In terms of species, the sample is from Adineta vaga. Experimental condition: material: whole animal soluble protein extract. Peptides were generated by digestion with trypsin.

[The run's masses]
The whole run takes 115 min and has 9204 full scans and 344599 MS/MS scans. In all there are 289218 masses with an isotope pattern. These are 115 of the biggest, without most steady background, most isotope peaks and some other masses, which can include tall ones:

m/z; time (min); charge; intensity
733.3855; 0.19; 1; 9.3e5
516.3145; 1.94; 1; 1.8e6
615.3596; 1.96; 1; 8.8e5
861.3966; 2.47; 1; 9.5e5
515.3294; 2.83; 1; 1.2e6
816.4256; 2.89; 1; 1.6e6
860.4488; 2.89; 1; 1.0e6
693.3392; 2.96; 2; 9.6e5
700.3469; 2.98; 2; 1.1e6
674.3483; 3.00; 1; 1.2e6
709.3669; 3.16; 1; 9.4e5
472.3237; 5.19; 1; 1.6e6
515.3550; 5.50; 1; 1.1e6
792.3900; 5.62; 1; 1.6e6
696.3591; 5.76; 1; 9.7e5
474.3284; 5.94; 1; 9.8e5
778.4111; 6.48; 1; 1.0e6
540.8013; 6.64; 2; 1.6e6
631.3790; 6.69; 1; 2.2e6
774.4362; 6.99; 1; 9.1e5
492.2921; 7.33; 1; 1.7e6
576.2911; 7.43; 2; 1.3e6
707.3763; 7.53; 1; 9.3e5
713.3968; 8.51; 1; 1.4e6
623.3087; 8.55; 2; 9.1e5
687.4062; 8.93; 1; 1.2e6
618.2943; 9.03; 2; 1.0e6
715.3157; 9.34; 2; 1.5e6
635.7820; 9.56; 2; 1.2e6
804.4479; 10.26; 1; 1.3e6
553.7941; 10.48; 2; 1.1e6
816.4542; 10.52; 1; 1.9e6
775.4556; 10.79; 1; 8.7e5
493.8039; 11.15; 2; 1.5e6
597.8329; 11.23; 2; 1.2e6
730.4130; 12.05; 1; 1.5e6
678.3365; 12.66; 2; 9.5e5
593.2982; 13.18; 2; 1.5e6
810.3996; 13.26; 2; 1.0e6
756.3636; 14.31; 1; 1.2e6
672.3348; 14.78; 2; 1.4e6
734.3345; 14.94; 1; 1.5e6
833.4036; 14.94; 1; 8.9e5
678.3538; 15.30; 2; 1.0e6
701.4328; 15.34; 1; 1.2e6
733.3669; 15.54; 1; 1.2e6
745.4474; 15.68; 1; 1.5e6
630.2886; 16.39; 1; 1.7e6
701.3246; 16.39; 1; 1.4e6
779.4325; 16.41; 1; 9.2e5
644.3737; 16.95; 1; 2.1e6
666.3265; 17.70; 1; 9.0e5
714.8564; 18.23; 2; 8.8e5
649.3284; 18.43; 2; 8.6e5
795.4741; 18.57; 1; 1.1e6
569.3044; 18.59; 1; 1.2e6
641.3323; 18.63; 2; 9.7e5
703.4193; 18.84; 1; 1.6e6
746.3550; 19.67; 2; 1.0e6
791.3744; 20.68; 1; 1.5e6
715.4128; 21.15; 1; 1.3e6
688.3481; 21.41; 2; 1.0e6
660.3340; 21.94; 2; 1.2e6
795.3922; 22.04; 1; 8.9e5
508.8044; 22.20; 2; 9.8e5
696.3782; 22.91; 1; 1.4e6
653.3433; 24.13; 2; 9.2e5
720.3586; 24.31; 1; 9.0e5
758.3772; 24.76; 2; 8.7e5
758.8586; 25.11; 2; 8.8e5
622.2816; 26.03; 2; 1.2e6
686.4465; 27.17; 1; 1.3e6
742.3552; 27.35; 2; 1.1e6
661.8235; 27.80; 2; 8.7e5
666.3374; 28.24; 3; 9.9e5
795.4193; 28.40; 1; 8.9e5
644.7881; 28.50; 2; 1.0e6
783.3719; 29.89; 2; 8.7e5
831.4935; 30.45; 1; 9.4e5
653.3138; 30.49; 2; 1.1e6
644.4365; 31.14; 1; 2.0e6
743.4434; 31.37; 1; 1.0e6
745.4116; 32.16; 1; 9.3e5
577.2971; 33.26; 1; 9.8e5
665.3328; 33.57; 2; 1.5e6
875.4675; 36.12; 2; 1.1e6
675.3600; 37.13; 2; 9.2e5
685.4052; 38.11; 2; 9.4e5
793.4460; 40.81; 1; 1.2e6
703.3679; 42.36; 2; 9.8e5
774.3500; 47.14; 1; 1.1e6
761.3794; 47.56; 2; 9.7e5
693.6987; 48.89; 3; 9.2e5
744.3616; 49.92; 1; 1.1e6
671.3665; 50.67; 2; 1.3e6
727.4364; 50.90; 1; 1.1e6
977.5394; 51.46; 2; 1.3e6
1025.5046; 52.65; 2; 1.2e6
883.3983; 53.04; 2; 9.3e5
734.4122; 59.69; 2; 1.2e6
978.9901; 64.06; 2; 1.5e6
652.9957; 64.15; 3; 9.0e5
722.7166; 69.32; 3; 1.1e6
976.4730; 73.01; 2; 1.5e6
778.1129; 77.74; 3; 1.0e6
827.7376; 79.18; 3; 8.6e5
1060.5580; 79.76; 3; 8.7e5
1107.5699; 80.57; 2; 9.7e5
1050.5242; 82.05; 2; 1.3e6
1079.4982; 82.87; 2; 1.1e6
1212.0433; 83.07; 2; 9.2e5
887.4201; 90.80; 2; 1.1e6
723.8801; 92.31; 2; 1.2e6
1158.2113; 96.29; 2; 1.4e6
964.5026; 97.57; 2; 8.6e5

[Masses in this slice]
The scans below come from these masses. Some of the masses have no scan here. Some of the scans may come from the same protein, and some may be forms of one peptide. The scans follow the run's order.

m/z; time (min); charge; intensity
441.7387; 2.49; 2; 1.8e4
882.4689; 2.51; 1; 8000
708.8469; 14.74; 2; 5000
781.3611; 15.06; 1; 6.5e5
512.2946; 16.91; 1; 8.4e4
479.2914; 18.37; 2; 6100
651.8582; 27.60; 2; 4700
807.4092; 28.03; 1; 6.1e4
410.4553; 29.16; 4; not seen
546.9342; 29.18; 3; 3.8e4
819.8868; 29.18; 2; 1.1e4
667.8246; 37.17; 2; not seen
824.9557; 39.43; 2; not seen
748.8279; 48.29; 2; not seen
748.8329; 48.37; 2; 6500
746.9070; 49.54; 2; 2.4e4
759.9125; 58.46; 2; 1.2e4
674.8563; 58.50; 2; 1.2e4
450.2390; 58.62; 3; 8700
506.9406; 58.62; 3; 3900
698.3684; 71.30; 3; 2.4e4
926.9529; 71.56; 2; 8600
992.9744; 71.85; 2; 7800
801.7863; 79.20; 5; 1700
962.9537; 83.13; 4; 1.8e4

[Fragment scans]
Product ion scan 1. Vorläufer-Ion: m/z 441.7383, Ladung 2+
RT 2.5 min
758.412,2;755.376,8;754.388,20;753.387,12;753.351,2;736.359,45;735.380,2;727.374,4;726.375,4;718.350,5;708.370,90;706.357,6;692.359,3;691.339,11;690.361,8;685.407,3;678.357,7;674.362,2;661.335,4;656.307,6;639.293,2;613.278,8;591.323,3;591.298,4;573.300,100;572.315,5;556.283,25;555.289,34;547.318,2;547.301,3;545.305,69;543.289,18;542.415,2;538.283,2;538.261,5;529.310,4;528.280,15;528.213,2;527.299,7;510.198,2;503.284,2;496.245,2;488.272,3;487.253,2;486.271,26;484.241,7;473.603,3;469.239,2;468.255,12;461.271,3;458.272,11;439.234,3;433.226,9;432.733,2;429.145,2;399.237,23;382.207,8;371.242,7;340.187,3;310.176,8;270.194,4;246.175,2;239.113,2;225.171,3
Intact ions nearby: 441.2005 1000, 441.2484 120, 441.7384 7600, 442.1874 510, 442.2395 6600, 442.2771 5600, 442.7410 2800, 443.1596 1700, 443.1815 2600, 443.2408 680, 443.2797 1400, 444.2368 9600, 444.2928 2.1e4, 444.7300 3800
Putative peptide: RLESSYK
Match confidence: very likely, 90%
Next best: RIESSYK [long shot, 10%]
Leucine and isoleucine cannot be told apart here.
Protein: Histone-lysine N-methyltransferase, H3 lysine-79 specific (EDS130_LOCUS8222, A0A813X2P3, Adineta ricciae)
Fragment annotation (first sequence): 270.194 = b2; 310.176 = y2; 371.242 = a3; 382.207 = b3-NH3; 399.237 = b3; 432.733 = p-H2O++; 433.226 = p-NH3++; 458.272 = a4; 468.255 = b4-H2O; 469.239 = b4-NH3; 484.241 = y4; 486.271 = b4; 545.305 = a5; 555.289 = b5-H2O; 556.283 = b5-NH3; 573.300 = b5; 613.278 = y5; 708.370 = y6-H2O; 718.350 = b6-H2O; 726.375 = y6; 736.359 = b6

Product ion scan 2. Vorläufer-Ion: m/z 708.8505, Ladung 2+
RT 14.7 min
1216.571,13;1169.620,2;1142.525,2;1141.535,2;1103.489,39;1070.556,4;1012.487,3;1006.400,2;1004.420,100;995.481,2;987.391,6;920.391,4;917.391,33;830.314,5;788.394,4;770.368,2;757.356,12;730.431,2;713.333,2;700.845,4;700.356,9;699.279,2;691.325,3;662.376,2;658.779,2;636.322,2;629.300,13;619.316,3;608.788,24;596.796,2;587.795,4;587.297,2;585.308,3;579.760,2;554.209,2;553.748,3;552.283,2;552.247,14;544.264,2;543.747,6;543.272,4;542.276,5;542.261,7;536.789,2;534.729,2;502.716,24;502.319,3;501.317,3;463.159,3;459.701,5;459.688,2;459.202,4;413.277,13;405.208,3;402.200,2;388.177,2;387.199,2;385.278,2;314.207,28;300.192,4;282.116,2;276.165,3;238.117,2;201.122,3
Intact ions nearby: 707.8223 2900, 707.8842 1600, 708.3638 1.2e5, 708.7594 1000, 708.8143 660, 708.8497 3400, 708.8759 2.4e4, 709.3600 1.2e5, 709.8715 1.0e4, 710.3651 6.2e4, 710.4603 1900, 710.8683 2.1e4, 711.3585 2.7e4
Putative peptide: SLLVSC[Carbamidomethyl]QSHETR
Match confidence: toss-up, 50%
Next best: SILVSC[Carbamidomethyl]QSHETR [toss-up, 50%]
Leucine and isoleucine cannot be told apart here.
Protein: DNA ligase (EDS130_LOCUS20672, A0A814Q340, Adineta ricciae)
Fragment annotation (first sequence): 201.122 = b2; 276.165 = y2; 300.192 = int LVS; 314.207 = b3; 385.278 = a4; 387.199 = y3-H2O; 388.177 = y3-NH3; 405.208 = y3; 413.277 = b4; 459.202 = y7++; 463.159 = int SC[Carbamidomethyl]QS; 502.716 = y8++; 542.261 = y4; 552.247 = y9++; 608.788 = y10++; 629.300 = y5; 757.356 = y6; 788.394 = b7; 917.391 = y7; 987.391 = y8-NH3; 1004.420 = y8; 1012.487 = b9; 1103.489 = y9; 1141.535 = b10; 1216.571 = y10

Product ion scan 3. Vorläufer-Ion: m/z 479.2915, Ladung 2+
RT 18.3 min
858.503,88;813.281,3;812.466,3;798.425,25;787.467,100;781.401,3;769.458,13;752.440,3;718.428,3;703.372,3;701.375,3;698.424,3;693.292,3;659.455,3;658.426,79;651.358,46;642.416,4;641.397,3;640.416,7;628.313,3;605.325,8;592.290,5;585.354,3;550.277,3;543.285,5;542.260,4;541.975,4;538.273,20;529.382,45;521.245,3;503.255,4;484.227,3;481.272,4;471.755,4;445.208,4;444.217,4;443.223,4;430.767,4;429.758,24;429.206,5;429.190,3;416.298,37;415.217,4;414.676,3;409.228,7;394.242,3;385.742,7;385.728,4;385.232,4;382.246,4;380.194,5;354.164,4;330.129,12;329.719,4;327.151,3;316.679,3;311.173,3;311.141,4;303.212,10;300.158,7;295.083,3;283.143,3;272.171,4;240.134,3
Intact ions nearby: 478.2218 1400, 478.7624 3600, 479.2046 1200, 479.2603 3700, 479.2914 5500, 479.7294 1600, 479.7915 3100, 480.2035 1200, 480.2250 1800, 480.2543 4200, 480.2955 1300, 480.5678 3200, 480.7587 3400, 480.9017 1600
Putative peptide: GIEEILKR
Match confidence: likely, 80%
Next best: another sequence or form [long shot, 20%]
Protein: DNA ligase (EDS130_LOCUS20672, A0A814Q340, Adineta ricciae), if the peptide is right
Fragment annotation: 300.158 = b3; 303.212 = y2; 329.719 = y5++; 385.232 = y6-H2O++; 385.728 = y6-NH3++; 394.242 = y6++; 416.298 = y3; 429.190 = b4; 529.382 = y4; 640.416 = y5-H2O; 641.397 = y5-NH3; 658.426 = y5; 769.458 = y6-H2O; 787.467 = y6

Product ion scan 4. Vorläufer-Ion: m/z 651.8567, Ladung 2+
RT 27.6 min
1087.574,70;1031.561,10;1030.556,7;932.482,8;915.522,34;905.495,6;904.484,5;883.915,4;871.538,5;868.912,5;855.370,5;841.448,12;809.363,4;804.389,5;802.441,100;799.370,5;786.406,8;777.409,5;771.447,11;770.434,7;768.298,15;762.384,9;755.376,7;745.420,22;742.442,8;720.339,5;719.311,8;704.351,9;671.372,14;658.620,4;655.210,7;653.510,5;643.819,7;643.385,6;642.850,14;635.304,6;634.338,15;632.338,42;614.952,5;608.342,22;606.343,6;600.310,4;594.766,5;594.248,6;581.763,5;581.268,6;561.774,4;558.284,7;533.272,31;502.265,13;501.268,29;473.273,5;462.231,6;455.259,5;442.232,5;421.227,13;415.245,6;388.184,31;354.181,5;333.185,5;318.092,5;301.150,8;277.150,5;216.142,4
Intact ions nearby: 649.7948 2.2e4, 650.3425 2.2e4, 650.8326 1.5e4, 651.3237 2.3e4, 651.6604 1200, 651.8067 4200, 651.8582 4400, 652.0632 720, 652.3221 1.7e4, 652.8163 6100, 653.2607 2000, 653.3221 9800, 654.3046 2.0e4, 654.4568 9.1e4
Putative peptide: SKGDLGLVAEASR
Match confidence: near certain, 99%
Next best: none
Protein: a variant or close relative of DNA ligase (EDS130_LOCUS20672, A0A814Q340, Adineta ricciae)
Fragment annotation: 301.150 = int KGD; 333.185 = y3; 388.184 = b4; 462.231 = y4; 473.273 = a5; 501.268 = b5; 533.272 = y5; 558.284 = b6; 608.342 = y12++; 632.338 = y6; 642.850 = p-H2O++; 671.372 = b7; 742.442 = a8; 745.420 = y7; 770.434 = b8; 802.441 = y8; 915.522 = y9; 1030.556 = y10; 1087.574 = y11

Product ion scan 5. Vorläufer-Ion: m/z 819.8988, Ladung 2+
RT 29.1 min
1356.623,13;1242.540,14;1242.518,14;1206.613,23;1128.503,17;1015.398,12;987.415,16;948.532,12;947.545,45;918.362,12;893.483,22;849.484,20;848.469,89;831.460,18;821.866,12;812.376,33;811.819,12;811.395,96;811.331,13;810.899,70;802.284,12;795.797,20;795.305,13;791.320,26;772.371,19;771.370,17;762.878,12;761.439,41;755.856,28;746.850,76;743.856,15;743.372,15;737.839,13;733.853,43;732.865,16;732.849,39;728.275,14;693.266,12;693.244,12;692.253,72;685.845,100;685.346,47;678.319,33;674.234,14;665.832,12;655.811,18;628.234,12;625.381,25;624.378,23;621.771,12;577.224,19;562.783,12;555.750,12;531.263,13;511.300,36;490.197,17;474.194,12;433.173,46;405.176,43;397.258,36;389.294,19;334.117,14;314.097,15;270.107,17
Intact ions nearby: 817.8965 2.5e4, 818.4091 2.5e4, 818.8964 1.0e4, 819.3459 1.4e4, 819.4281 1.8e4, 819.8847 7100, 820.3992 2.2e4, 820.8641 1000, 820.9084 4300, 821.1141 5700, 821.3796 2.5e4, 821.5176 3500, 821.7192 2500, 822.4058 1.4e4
Putative peptide: PGDYGSDVSHLNLHK
Match confidence: near certain, 99%
Next best: none
Protein: Histone-lysine N-methyltransferase, H3 lysine-79 specific (EDS130_LOCUS8222, A0A813X2P3, Adineta ricciae)
Fragment annotation: 270.107 = b3; 397.258 = y3; 405.176 = a4; 433.173 = b4; 490.197 = b5; 511.300 = y4; 555.750 = b11-H2O++; 577.224 = b6; 621.771 = b12++; 624.378 = y5; 674.234 = b7-H2O; 678.319 = b13++; 685.346 = y12++; 692.253 = b7; 733.853 = y13-H2O++; 737.839 = b14-H2O++; 746.850 = b14++; 761.439 = y6; 771.370 = y14++; 791.320 = b8; 810.899 = p-H2O++; 811.395 = p-NH3++; 831.460 = y7-NH3; 848.469 = y7; 947.545 = y8; 987.415 = a10; 1015.398 = b10; 1128.503 = b11; 1206.613 = y11; 1242.540 = b12

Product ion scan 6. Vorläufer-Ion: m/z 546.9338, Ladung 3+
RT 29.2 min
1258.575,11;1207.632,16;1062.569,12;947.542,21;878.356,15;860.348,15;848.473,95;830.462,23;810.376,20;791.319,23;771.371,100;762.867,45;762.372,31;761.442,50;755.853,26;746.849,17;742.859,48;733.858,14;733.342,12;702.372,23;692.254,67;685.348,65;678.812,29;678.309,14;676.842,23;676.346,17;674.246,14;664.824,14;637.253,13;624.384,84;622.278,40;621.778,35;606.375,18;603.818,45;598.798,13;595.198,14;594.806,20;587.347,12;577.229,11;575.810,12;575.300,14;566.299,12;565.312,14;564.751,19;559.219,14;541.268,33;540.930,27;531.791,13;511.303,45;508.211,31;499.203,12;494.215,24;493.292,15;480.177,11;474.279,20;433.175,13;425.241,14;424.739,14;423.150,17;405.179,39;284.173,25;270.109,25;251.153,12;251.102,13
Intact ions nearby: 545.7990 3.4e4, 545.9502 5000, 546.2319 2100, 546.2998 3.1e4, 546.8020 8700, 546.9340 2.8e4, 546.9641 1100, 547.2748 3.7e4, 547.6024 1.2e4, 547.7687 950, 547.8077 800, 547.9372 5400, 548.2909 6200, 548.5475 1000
The same neutral mass as scan 5, at another charge and at about the same time. Recurring here: scan 5's b14++, y4, y5, y6, y7, y8, y12++ and y14++.
Putative peptide: PGDYGSDVSHLNLHK
Match confidence: near certain, 99%
Next best: none
Protein: Histone-lysine N-methyltransferase, H3 lysine-79 specific (EDS130_LOCUS8222, A0A813X2P3, Adineta ricciae)
Fragment annotation: 251.153 = int HL; 270.109 = b3; 284.173 = y2; 405.179 = a4; 423.150 = int DYGS; 424.739 = y7++; 425.241 = y7++ iso1; 433.175 = b4; 474.279 = y8++; 493.292 = y4-H2O; 499.203 = b10-H2O++; 508.211 = b10++; 511.303 = y4; 531.791 = y9++; 540.930 = p-H2O+++; 541.268 = p-NH3+++; 559.219 = b6-H2O; 564.751 = b11++; 566.299 = y10-H2O++; 575.300 = y10++; 577.229 = b6; 594.806 = y11-H2O++; 603.818 = y11++; 621.778 = b12++; 622.278 = b12++ iso1; 624.384 = y5; 674.246 = b7-H2O; 676.346 = y12-H2O++; 676.842 = y12-NH3++; 678.309 = b13++; 685.348 = y12++; 692.254 = b7; 733.858 = y13-H2O++; 742.859 = y13++; 746.849 = b14++; 761.442 = y6; 762.372 = y14-H2O++; 762.867 = y14-NH3++; 771.371 = y14++; 791.319 = b8; 830.462 = y7-H2O; 848.473 = y7; 860.348 = b9-H2O; 878.356 = b9; 947.542 = y8; 1062.569 = y9

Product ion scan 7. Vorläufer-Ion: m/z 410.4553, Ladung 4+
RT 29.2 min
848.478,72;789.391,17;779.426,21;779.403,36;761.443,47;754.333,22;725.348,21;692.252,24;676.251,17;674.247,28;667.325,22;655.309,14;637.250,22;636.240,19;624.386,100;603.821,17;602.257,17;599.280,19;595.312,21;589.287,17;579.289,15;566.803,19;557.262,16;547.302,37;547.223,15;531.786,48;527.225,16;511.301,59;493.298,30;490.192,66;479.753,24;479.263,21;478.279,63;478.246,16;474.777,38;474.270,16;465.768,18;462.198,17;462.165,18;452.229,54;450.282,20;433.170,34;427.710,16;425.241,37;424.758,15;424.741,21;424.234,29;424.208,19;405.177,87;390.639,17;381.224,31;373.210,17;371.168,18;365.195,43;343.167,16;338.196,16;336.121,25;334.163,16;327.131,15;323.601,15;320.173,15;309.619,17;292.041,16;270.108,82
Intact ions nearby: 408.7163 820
The same neutral mass as scan 5, in a different charge state and at about the same time. Shared peaks include scan 5's b3, b4, b5, b7, y4, y5, y6 and y7.
Putative peptide: PGDYGSDVSHLNLHK
Match confidence: near certain, 99%
Next best: none
Protein: Histone-lysine N-methyltransferase, H3 lysine-79 specific (EDS130_LOCUS8222, A0A813X2P3, Adineta ricciae)
Fragment annotation: 270.108 = b3; 336.121 = int GDY; 365.195 = int HLN; 381.224 = y6++; 405.177 = a4; 424.741 = y7++; 433.170 = b4; 462.198 = a5; 465.768 = y8-NH3++; 474.270 = y8++; 478.279 = int HLNL; 490.192 = b5; 511.301 = y4; 531.786 = y9++; 603.821 = y11++; 624.386 = y5; 674.247 = b7-H2O; 692.252 = b7; 761.443 = y6; 848.478 = y7

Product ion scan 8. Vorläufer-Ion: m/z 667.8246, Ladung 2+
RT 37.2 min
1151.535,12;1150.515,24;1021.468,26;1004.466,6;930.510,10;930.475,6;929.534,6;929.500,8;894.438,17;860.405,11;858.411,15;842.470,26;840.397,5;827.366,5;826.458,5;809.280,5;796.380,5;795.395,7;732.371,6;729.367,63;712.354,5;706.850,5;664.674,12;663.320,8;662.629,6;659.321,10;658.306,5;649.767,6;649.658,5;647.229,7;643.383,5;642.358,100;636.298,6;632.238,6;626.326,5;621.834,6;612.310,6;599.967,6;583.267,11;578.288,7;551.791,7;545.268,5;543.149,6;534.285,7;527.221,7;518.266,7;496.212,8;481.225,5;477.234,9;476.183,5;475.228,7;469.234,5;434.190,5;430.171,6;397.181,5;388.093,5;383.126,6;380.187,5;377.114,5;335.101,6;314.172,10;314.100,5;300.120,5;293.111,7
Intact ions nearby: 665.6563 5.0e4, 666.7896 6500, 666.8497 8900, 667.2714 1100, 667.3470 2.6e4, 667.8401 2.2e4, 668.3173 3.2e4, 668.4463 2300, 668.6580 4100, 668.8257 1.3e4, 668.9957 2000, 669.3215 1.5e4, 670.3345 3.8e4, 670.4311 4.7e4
Putative peptide: AIEYEPNGQWK
Match confidence: near certain, 99%
Next best: none
Protein: Uncharacterized protein (EDS130_LOCUS21938, A0A814RYT7, Adineta ricciae)
Fragment annotation: 314.172 = b3; 397.181 = int PNGQ; 477.234 = b4; 518.266 = y4; 729.367 = y6; 840.397 = y7-H2O; 858.411 = y7; 1021.468 = y8; 1150.515 = y9

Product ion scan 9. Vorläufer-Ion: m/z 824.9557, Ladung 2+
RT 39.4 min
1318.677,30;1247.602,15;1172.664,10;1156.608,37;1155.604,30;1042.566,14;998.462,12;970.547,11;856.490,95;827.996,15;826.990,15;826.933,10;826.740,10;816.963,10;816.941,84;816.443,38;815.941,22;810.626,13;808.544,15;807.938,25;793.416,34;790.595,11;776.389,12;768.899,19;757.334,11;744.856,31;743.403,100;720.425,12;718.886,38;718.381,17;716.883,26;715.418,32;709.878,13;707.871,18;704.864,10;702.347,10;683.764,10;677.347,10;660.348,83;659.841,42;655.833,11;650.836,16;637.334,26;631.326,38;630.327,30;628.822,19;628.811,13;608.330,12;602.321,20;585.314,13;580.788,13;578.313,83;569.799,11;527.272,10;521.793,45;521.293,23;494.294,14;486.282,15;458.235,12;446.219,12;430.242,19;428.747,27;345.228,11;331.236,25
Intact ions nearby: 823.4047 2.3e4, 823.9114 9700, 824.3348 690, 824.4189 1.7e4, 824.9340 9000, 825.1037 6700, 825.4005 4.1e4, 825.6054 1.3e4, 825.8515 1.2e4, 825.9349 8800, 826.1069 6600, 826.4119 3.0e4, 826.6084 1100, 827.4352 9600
Putative peptide: RATETAILNANYIAK
Match confidence: near certain, 99%
Next best: none
Protein: Histone-lysine N-methyltransferase, H3 lysine-79 specific (EDS130_LOCUS8222, A0A813X2P3, Adineta ricciae)
Fragment annotation: 331.236 = y3; 428.747 = b8++; 430.242 = a4; 458.235 = b4; 494.294 = y4; 521.293 = b10++; 569.799 = b11-NH3++; 578.313 = b11++; 602.321 = a6; 608.330 = y5; 630.327 = b6; 650.836 = b12-H2O++; 659.841 = b12++; 707.871 = b13-NH3++; 743.403 = b7; 776.389 = y7-NH3; 793.416 = y7; 815.941 = p-H2O++; 816.443 = p-NH3++; 856.490 = b8; 970.547 = b9; 1155.604 = b11; 1156.608 = b11 iso1; 1318.677 = b12

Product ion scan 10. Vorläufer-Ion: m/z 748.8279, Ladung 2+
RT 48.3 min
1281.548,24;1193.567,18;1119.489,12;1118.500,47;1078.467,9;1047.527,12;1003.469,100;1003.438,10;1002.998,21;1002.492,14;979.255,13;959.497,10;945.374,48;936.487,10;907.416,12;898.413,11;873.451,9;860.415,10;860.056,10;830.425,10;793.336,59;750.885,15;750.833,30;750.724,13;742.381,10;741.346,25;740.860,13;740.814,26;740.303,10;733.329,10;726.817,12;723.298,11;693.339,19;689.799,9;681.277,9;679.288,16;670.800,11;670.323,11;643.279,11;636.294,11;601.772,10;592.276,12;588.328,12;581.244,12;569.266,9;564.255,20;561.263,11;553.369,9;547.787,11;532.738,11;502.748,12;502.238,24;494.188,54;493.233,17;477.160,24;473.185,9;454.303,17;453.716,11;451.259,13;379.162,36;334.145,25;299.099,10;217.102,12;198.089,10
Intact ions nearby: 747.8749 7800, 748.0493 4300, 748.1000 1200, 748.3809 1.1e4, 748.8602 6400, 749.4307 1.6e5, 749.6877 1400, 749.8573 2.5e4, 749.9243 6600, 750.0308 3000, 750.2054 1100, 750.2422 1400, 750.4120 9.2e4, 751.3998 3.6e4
Putative peptide: no reliable match

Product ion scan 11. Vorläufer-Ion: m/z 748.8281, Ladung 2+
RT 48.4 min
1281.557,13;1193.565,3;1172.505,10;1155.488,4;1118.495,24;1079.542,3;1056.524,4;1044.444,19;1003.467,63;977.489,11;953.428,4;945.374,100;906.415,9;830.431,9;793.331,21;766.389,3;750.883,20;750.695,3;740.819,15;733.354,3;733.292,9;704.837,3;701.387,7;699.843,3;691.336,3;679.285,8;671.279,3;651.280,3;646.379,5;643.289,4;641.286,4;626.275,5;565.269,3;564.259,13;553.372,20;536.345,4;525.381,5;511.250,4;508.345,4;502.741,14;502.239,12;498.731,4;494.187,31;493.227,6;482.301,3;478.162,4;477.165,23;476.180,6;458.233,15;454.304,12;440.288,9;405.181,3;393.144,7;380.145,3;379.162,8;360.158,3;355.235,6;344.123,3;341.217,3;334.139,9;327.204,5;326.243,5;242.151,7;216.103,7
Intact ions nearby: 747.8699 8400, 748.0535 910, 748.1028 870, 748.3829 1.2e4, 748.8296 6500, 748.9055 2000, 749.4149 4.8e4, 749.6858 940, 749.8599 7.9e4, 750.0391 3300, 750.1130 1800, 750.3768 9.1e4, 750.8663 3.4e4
Putative peptide: not identified

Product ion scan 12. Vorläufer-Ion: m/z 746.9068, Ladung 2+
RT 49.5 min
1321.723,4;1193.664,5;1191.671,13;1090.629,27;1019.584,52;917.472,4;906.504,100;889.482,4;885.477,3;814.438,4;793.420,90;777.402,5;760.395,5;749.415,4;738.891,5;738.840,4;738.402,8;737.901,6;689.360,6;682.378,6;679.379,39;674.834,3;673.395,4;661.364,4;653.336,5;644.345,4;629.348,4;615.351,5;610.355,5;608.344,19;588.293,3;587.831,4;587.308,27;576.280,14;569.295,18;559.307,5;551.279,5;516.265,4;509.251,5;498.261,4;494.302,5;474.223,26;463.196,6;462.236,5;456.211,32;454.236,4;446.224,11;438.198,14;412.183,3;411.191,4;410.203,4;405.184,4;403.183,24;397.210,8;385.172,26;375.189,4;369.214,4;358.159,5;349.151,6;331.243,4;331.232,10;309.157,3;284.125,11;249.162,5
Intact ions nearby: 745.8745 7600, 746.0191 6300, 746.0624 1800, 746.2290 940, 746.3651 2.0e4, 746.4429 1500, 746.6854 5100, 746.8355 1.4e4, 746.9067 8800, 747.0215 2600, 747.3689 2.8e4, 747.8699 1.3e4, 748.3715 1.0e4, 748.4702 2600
Against scan 9, this peptide measures about 156.10 Da lighter. Recurring here: scan 9's y3, y4, y5 and y7. Moved by the same mass: scan 9's b6 to 474.223 (b5 here), b7 to 587.308 (b6 here), b9 to 814.438 (b8 here).
Putative peptide: ATETAILNANYIAK
Match confidence: near certain, 99%
Next best: none
Protein: Histone-lysine N-methyltransferase, H3 lysine-79 specific (EDS130_LOCUS8222, A0A813X2P3, Adineta ricciae)
Fragment annotation: 284.125 = b3-H2O; 331.232 = y3; 349.151 = int ANY; 375.189 = a4; 385.172 = b4-H2O; 397.210 = y7++; 403.183 = b4; 446.224 = a5; 456.211 = b5-H2O; 462.236 = int ANYI; 463.196 = int NANY; 474.223 = b5; 494.302 = y4; 559.307 = a6; 569.295 = b6-H2O; 587.308 = b6; 587.831 = y11-NH3++; 608.344 = y5; 679.379 = y6; 682.378 = b7-H2O; 737.901 = p-H2O++; 738.402 = p-NH3++; 793.420 = y7; 814.438 = b8; 885.477 = b9; 889.482 = y8-NH3; 906.504 = y8; 1019.584 = y9; 1090.629 = y10; 1191.671 = y11

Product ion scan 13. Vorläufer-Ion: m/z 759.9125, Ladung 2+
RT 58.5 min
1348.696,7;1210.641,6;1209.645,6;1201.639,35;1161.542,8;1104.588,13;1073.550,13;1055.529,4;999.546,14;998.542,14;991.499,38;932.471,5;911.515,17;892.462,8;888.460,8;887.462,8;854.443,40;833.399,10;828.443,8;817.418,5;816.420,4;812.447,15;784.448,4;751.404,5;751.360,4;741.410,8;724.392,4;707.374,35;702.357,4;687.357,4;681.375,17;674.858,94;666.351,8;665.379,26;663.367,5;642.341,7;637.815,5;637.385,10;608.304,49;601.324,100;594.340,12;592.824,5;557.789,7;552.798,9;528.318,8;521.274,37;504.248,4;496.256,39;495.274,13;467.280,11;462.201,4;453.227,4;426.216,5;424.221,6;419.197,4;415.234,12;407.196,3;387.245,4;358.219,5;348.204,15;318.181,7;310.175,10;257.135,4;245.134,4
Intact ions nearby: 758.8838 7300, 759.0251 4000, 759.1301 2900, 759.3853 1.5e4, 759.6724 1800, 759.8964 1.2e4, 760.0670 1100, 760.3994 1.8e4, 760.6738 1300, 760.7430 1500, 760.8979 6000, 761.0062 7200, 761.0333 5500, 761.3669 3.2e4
Putative peptide: AVFPIHFVSPNYK
Match confidence: near certain, 99%
Next best: none
Protein: Histone-lysine N-methyltransferase, H3 lysine-79 specific (EDS130_LOCUS8222, A0A813X2P3, Adineta ricciae)
Fragment annotation: 310.175 = y2; 318.181 = b3; 348.204 = int PIH; 407.196 = y3-NH3; 415.234 = b4; 424.221 = y3; 462.201 = int SPNY; 495.274 = int FPIH; 496.256 = y8++; 504.248 = y4-NH3; 521.274 = y4; 528.318 = b5; 552.798 = y9++; 594.340 = int PIHFV; 601.324 = y10++; 608.304 = y5; 637.385 = a6; 665.379 = b6; 666.351 = y11-NH3++; 674.858 = y11++; 681.375 = int PIHFVS; 707.374 = y6; 724.392 = y12++; 751.404 = p-NH3++; 784.448 = a7; 812.447 = b7; 854.443 = y7; 911.515 = b8; 991.499 = y8; 998.542 = b9; 999.546 = b9 iso1; 1104.588 = y9; 1201.639 = y10; 1209.645 = b11; 1210.641 = b11 iso1; 1348.696 = y11

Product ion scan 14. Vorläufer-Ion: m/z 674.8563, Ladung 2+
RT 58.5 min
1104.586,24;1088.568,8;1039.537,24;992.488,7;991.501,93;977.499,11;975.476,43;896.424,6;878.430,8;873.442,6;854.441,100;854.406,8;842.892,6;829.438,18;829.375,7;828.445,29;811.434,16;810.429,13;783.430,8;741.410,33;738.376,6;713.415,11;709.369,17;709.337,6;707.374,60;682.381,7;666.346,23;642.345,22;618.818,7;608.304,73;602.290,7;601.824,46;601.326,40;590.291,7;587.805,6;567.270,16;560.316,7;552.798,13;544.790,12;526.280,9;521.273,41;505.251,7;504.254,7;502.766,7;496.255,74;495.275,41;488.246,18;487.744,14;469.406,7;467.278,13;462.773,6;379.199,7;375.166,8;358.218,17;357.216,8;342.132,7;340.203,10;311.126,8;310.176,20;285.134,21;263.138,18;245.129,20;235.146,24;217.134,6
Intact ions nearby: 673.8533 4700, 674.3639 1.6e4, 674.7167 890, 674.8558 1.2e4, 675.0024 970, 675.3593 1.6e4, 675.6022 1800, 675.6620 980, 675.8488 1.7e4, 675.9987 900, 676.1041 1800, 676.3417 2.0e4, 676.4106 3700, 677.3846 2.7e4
Relative to scan 13, the neutral mass is about 170.11 Da lighter. Shared peaks include that scan's y5, y6, y7, y8, y8++, y9, y9++ and y10++. Moved by the same mass: scan 13's b4 to 245.129 (b2 here), b6 to 495.275 (b4 here), b7 to 642.345 (b5 here), b8 to 741.410 (b6 here), b9 to 828.445 (b7 here).
Putative peptide: FPIHFVSPNYK
Match confidence: near certain, 99%
Next best: none
Protein: Histone-lysine N-methyltransferase, H3 lysine-79 specific (EDS130_LOCUS8222, A0A813X2P3, Adineta ricciae)
Fragment annotation: 217.134 = a2; 245.129 = b2; 285.134 = int HF; 310.176 = y2; 340.203 = b3-H2O; 358.218 = b3; 375.166 = int PNY; 467.278 = a4; 487.744 = y8-NH3++; 495.275 = b4; 496.255 = y8++; 521.273 = y4; 552.798 = y9++; 590.291 = y5-H2O; 601.326 = y10++; 601.824 = y10++ iso1; 608.304 = y5; 642.345 = b5; 666.346 = p-NH3++; 707.374 = y6; 713.415 = a6; 741.410 = b6; 810.429 = b7-H2O; 828.445 = b7; 854.441 = y7; 991.501 = y8; 1039.537 = b9; 1104.586 = y9

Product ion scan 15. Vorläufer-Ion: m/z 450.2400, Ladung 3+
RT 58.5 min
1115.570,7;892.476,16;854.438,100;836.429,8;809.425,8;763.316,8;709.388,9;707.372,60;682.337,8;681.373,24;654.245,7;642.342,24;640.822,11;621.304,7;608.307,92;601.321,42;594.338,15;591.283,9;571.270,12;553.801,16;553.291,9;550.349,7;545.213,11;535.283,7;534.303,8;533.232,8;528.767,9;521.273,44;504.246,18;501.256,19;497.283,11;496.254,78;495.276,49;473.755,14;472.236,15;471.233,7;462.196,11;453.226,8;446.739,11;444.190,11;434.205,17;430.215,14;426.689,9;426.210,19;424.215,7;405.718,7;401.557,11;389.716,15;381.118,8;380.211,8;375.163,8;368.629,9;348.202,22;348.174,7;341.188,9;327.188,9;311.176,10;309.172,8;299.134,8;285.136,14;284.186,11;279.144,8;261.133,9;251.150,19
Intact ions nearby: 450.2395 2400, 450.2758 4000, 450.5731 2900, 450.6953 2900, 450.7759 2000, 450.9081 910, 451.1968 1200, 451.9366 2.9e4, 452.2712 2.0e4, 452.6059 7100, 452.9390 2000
Same neutral mass as scan 14, in a different charge state and at about the same time. Shared peaks include scan 14's b4, b5, y4, y5, y6, y7, y8++ and y10++.
Putative peptide: FPIHFVSPNYK
Match confidence: near certain, 99%
Next best: none
Protein: Histone-lysine N-methyltransferase, H3 lysine-79 specific (EDS130_LOCUS8222, A0A813X2P3, Adineta ricciae)
Fragment annotation: 251.150 = int IH; 285.136 = int HF; 299.134 = int SPN; 348.202 = int PIH; 405.718 = b7-H2O++; 424.215 = y3; 462.196 = int SPNY; 471.233 = int HFVS; 495.276 = b4; 496.254 = y8++; 504.246 = y4-NH3; 521.273 = y4; 591.283 = y5-NH3; 594.338 = int PIHFV; 601.321 = y10++; 608.307 = y5; 642.342 = b5; 681.373 = int PIHFVS; 707.372 = y6; 836.429 = y7-H2O; 854.438 = y7

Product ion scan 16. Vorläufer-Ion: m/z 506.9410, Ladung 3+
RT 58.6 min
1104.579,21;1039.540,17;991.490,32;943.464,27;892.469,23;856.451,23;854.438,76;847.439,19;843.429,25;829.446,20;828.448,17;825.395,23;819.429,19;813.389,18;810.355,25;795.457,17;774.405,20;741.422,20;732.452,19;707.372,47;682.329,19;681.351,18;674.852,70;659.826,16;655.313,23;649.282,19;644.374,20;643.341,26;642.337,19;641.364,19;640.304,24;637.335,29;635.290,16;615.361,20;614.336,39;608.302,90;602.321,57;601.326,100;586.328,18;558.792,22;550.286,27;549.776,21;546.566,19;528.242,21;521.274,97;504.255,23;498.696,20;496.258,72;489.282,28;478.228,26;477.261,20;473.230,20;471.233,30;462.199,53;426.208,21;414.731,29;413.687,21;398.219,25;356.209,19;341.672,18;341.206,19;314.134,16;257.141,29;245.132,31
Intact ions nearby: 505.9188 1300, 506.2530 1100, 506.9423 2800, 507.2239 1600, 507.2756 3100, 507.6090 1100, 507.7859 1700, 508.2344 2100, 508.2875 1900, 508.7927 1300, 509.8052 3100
Same neutral mass as scan 13, in a different charge state and at about the same time. The peaks in common include scan 13's y5, y6, y7, y8, y8++, y9, y10++ and y11++.
Putative peptide: AVFPIHFVSPNYK
Match confidence: near certain, 99%
Next best: none
Protein: Histone-lysine N-methyltransferase, H3 lysine-79 specific (EDS130_LOCUS8222, A0A813X2P3, Adineta ricciae)
Fragment annotation: 398.219 = int IHF; 462.199 = int SPNY; 471.233 = int HFVS; 496.258 = y8++; 521.274 = y4; 601.326 = y10++; 608.302 = y5; 674.852 = y11++; 707.372 = y6; 854.438 = y7; 991.490 = y8; 1104.579 = y9

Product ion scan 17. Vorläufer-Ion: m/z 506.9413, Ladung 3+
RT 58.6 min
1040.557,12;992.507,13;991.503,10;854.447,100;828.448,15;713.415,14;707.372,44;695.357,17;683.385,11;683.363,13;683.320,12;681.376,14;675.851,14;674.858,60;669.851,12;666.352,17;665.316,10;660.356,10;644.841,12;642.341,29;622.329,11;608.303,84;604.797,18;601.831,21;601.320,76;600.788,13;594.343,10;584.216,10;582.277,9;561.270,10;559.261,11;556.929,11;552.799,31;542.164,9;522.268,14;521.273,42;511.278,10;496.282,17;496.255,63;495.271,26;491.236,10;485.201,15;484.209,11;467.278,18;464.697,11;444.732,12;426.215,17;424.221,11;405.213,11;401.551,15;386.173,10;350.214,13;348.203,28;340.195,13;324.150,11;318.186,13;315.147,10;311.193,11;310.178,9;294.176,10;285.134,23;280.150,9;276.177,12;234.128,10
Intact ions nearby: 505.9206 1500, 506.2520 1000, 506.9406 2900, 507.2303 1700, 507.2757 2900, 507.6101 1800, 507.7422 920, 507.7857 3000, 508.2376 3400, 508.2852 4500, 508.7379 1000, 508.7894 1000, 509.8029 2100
The same precursor as scan 16 and at about the same time. Shared peaks include scan 16's y4, y5, y6, y7, y8, y8++, y10++ and y11++.
Putative peptide: AVFPIHFVSPNYK
Match confidence: near certain, 99%
Next best: none
Protein: Histone-lysine N-methyltransferase, H3 lysine-79 specific (EDS130_LOCUS8222, A0A813X2P3, Adineta ricciae)
Fragment annotation: 285.134 = int HF; 310.178 = y2; 318.186 = b3; 348.203 = int PIH; 424.221 = y3; 495.271 = int FPIH; 496.255 = y8++; 521.273 = y4; 552.799 = y9++; 594.343 = int PIHFV; 601.320 = y10++; 608.303 = y5; 666.352 = y11-NH3++; 674.858 = y11++; 681.376 = int PIHFVS; 707.372 = y6; 854.447 = y7; 991.503 = y8

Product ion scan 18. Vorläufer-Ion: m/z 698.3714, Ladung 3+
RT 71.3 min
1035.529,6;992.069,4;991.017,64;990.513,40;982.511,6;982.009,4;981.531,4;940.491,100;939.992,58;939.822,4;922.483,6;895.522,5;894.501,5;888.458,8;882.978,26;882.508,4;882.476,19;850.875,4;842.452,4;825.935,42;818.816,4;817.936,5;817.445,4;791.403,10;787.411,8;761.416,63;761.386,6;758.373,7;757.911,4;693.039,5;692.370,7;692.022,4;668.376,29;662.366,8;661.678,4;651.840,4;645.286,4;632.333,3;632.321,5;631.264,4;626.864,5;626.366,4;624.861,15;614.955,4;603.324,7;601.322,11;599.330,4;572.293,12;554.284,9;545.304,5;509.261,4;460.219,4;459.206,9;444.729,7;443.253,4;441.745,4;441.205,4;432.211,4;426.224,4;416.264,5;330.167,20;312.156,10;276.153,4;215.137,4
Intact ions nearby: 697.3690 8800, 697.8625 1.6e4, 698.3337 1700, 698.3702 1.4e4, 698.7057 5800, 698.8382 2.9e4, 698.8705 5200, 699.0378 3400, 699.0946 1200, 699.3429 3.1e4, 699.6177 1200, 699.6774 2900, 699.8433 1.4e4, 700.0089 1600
Putative peptide: no reliable match

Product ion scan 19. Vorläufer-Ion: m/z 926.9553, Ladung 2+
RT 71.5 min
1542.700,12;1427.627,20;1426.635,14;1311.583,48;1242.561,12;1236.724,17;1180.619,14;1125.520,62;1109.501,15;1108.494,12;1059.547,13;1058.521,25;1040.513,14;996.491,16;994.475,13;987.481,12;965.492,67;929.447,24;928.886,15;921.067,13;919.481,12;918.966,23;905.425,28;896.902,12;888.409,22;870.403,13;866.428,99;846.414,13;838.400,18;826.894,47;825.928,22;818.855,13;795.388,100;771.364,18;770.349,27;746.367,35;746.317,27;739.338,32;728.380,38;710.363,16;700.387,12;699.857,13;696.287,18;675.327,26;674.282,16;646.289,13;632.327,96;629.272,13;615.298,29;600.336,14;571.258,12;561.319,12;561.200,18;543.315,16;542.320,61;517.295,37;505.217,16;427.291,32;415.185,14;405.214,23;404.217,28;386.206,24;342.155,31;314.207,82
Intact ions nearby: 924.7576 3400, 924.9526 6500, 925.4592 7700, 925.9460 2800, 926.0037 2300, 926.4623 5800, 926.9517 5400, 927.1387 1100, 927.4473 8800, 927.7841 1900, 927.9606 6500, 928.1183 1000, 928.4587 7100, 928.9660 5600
Putative peptide: SLILDGEC[Carbamidomethyl]VAYDIEQK
Match confidence: near certain, 99%
Next best: none
Protein: DNA ligase (EDS130_LOCUS20672, A0A814Q340, Adineta ricciae)
Fragment annotation: 314.207 = b3; 386.206 = y3-H2O; 404.217 = y3; 415.185 = int LDGE; 427.291 = b4; 517.295 = y4; 542.320 = b5; 615.298 = y5-NH3; 632.327 = y5; 700.387 = a7; 710.363 = b7-H2O; 728.380 = b7; 770.349 = y13++; 795.388 = y6; 826.894 = y14++; 866.428 = y7; 870.403 = b8-H2O; 888.409 = b8; 965.492 = y8; 987.481 = b9; 1040.513 = b10-H2O; 1058.521 = b10; 1108.494 = y9-NH3; 1109.501 = y9-NH3 iso1; 1125.520 = y9; 1311.583 = y11; 1426.635 = y12; 1427.627 = y12 iso1

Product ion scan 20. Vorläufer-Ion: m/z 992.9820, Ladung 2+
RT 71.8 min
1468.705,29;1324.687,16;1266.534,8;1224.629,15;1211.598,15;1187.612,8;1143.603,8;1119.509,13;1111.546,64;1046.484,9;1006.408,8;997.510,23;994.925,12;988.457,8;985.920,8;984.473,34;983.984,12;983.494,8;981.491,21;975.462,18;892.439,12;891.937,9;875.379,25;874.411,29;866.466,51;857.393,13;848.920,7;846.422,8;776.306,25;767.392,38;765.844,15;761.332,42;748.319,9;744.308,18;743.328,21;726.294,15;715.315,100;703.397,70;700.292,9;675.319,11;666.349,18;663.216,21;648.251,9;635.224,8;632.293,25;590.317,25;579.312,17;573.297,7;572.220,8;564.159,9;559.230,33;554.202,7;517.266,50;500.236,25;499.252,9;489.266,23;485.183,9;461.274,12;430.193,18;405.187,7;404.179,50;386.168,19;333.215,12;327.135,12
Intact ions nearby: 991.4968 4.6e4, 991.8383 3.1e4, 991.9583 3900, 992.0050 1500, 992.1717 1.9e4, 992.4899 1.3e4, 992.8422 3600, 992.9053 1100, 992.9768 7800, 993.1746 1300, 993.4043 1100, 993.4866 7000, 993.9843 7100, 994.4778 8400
Putative peptide: TTSNIDEINMYLEQSVK
Match confidence: near certain, 99%
Next best: none
Protein: DNA ligase (EDS130_LOCUS20672, A0A814Q340, Adineta ricciae)
Fragment annotation: 333.215 = y3; 386.168 = b4-H2O; 404.179 = b4; 430.193 = int SNID; 461.274 = y4; 489.266 = a5; 499.252 = y8++; 500.236 = b5-NH3; 517.266 = b5; 573.297 = y5-NH3; 590.317 = y5; 632.293 = b6; 703.397 = y6; 743.328 = b7-H2O; 744.308 = b7-NH3; 761.332 = b7; 846.422 = a8; 857.393 = b8-NH3; 866.466 = y7; 874.411 = b8; 891.937 = y15++; 892.439 = y15++ iso1; 983.984 = p-H2O++; 984.473 = p-NH3++; 988.457 = b9; 997.510 = y8; 1111.546 = y9; 1119.509 = b10; 1224.629 = y10; 1468.705 = y12
Apparently also in the isolation window: GADC[Carbamidomethyl]C[Carbamidomethyl]VLVMDVTSPTSFK (2+), giving 564.159 = b5; 579.312 = y5; 666.349 = y6; 767.392 = y7; 776.306 = b7; 875.379 = b8; 981.491 = y9; 1211.598 = y11; 1324.687 = y12

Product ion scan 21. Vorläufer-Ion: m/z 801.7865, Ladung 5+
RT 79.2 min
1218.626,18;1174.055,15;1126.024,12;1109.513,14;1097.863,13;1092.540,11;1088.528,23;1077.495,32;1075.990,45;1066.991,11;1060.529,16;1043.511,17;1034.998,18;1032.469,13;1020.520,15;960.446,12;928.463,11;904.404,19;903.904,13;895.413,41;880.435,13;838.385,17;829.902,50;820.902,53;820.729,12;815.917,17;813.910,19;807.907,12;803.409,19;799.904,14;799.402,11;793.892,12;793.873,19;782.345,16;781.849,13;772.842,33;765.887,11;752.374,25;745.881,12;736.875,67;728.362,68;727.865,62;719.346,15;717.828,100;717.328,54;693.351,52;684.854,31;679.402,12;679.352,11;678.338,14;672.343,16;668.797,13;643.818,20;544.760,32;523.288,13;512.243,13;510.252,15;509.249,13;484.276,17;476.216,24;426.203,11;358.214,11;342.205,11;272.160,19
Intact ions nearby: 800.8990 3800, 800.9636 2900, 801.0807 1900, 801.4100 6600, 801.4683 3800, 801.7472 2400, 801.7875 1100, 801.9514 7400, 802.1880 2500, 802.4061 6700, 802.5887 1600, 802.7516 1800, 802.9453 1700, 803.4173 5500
Putative peptide: RLQDYGFHAPTVSWPVAGSLM[Oxidation]IEPTESEDKS[Formyl]ELDR
Match confidence: long shot, 15%
Next best: RLQDYGFHAPTVSWPVAGSLM[Oxidation]IEPTES[Formyl]EDKSELDR [long shot, 15%]; RLQDYGFHAPTVSWPVAGSLM[Oxidation]IEPT[Formyl]ESEDKSELDR [long shot, 10%]; another sequence or form [toss-up, 60%]
Localization is not certain.
Protein: Histone-lysine N-methyltransferase, H3 lysine-79 specific (EDS130_LOCUS8222, A0A813X2P3, Adineta ricciae), if the peptide is right
Fragment annotation (first sequence): 509.249 = b8++; 544.760 = b9++; 643.818 = b11++; 668.797 = y11++; 693.351 = b12++; 717.328 = y12++; 727.865 = b13-H2O++; 728.362 = b20+++; 736.875 = b13++; 772.842 = y13-H2O++; 781.849 = y13++; 782.345 = y13++ iso1; 820.902 = b14-H2O++; 829.902 = b14++; 838.385 = y14++; 880.435 = b7; 1060.529 = a9; 1066.991 = y19-H2O++; 1075.990 = y19++; 1077.495 = b29+++; 1088.528 = b9; 1174.055 = y21++

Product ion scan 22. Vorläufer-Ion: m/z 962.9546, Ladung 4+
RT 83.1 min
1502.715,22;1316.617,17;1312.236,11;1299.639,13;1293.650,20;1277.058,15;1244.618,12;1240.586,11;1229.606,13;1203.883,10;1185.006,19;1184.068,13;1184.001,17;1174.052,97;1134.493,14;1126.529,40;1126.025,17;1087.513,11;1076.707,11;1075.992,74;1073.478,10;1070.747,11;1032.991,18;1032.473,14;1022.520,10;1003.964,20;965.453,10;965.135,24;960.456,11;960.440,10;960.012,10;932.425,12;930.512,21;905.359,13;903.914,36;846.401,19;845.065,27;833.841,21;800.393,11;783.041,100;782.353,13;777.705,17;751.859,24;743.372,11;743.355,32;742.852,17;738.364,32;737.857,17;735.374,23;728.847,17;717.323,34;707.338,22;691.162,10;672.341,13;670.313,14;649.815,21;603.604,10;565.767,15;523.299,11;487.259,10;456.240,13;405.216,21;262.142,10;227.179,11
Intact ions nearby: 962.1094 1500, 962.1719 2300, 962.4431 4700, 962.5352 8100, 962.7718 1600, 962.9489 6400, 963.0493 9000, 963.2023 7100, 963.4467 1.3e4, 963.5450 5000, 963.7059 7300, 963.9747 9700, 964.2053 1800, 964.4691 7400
Putative peptide: LQDYGFHAPTVSWP[Oxidation]VAGSLMIEPT[Formyl]ESEDKSELDR
Match confidence: long shot, 30%
Next best: another sequence or form [likely, 70%]
Protein: Histone-lysine N-methyltransferase, H3 lysine-79 specific (EDS130_LOCUS8222, A0A813X2P3, Adineta ricciae), if the peptide is right
Fragment annotation: 487.259 = int LMIE; 565.767 = b10++; 649.815 = b12-H2O++; 717.323 = y12++; 742.852 = b13-H2O++; 743.355 = b13-NH3++; 751.859 = b13++; 783.041 = y21+++; 845.065 = y22+++; 903.914 = y15++; 932.425 = b8; 960.456 = y16++; 965.453 = b18++; 1003.964 = y17++; 1032.473 = y18++; 1087.513 = b20++; 1174.052 = y21++; 1229.606 = b11; 1316.617 = b12; 1502.715 = b13

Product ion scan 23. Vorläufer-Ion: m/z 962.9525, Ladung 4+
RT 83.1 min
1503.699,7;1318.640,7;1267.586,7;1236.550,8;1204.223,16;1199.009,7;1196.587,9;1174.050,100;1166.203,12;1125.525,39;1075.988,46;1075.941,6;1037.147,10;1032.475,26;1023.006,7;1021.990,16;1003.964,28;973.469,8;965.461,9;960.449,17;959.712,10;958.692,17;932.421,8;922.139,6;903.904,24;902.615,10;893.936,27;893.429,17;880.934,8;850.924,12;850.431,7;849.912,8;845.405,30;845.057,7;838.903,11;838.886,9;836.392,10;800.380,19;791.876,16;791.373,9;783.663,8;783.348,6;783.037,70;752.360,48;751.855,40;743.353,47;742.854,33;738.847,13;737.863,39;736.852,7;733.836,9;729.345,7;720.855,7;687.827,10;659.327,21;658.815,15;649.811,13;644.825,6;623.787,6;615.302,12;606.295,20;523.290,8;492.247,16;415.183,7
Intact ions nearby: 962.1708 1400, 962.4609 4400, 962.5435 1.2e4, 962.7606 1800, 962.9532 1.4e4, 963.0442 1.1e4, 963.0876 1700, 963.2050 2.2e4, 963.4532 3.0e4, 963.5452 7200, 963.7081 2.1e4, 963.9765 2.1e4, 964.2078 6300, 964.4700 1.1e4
Putative peptide: LQDYGFHAPTVSWP[Oxidation]VAGSLMIEPTES[Formyl]EDKSELDR
Match confidence: long shot, 35%
Next best: another sequence or form [likely, 65%]
Protein: Histone-lysine N-methyltransferase, H3 lysine-79 specific (EDS130_LOCUS8222, A0A813X2P3, Adineta ricciae), if the peptide is right
Fragment annotation: 606.295 = b11-H2O++; 615.302 = b11++; 649.811 = b12-H2O++; 658.815 = b12++; 742.854 = b13-H2O++; 743.353 = b13-NH3++; 751.855 = b13++; 752.360 = b13++ iso1; 783.037 = y21+++; 845.057 = y22+++; 845.405 = y7-NH3; 893.429 = b16++; 893.936 = b16++ iso1; 903.904 = y15++; 932.421 = b8; 958.692 = p-NH3++++; 960.449 = y16++; 965.461 = b18++; 973.469 = y8-H2O; 1003.964 = y17++; 1021.990 = b19++; 1032.475 = y18++; 1174.050 = y21++

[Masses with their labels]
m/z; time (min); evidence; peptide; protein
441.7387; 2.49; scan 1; RLESSYK; Histone-lysine N-methyltransferase, H3 lysine-79 specific (A0A813X2P3)
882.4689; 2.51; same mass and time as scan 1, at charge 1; RLESSYK; Histone-lysine N-methyltransferase, H3 lysine-79 specific (A0A813X2P3)
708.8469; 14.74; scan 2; SLLVSC[Carbamidomethyl]QSHETR (I or L uncertain); DNA ligase (A0A814Q340)
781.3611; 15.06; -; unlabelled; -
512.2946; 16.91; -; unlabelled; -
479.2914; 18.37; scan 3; GIEEILKR (uncertain); DNA ligase (A0A814Q340), if the peptide is right
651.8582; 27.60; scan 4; SKGDLGLVAEASR; a variant or close relative of DNA ligase (A0A814Q340)
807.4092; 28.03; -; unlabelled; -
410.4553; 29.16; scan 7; PGDYGSDVSHLNLHK; Histone-lysine N-methyltransferase, H3 lysine-79 specific (A0A813X2P3)
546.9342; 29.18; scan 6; PGDYGSDVSHLNLHK; Histone-lysine N-methyltransferase, H3 lysine-79 specific (A0A813X2P3)
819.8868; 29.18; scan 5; PGDYGSDVSHLNLHK; Histone-lysine N-methyltransferase, H3 lysine-79 specific (A0A813X2P3)
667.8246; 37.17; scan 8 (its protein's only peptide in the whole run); AIEYEPNGQWK; Uncharacterized protein (A0A814RYT7) (rests on one peptide)
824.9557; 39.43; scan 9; RATETAILNANYIAK; Histone-lysine N-methyltransferase, H3 lysine-79 specific (A0A813X2P3)
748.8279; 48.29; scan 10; unlabelled; -
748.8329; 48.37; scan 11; unlabelled; -
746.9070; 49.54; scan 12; ATETAILNANYIAK; Histone-lysine N-methyltransferase, H3 lysine-79 specific (A0A813X2P3)
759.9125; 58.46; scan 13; AVFPIHFVSPNYK; Histone-lysine N-methyltransferase, H3 lysine-79 specific (A0A813X2P3)
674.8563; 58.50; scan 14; FPIHFVSPNYK; Histone-lysine N-methyltransferase, H3 lysine-79 specific (A0A813X2P3)
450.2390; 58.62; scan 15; FPIHFVSPNYK; Histone-lysine N-methyltransferase, H3 lysine-79 specific (A0A813X2P3)
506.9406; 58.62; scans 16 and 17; AVFPIHFVSPNYK; Histone-lysine N-methyltransferase, H3 lysine-79 specific (A0A813X2P3)
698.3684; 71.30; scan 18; unlabelled; -
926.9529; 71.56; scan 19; SLILDGEC[Carbamidomethyl]VAYDIEQK; DNA ligase (A0A814Q340)
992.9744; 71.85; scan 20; TTSNIDEINMYLEQSVK; DNA ligase (A0A814Q340)
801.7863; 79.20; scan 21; RLQDYGFHAPTVSWPVAGSLM[Oxidation]IEPTESEDKS[Formyl]ELDR (only a guess); Histone-lysine N-methyltransferase, H3 lysine-79 specific (A0A813X2P3), if the peptide is right
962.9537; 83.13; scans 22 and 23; LQDYGFHAPTVSWP[Oxidation]VAGSLMIEPTES[Formyl]EDKSELDR (only a guess); Histone-lysine N-methyltransferase, H3 lysine-79 specific (A0A813X2P3), if the peptide is right

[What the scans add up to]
- Scans 1, 5, 6, 7, 9, 12, 13, 14, 15, 16 and 17: 6 peptides of Histone-lysine N-methyltransferase, H3 lysine-79 specific (EDS130_LOCUS8222, A0A813X2P3, Adineta ricciae). These scans cover residues 721-735, 810-831 and 951-963 of its 1887 residues. Scans 21, 22 and 23 may belong here too.
- Scans 2, 4, 19 and 20: 4 peptides of DNA ligase (EDS130_LOCUS20672, A0A814Q340, Adineta ricciae) or of its close relatives. Scan 3 may belong here too.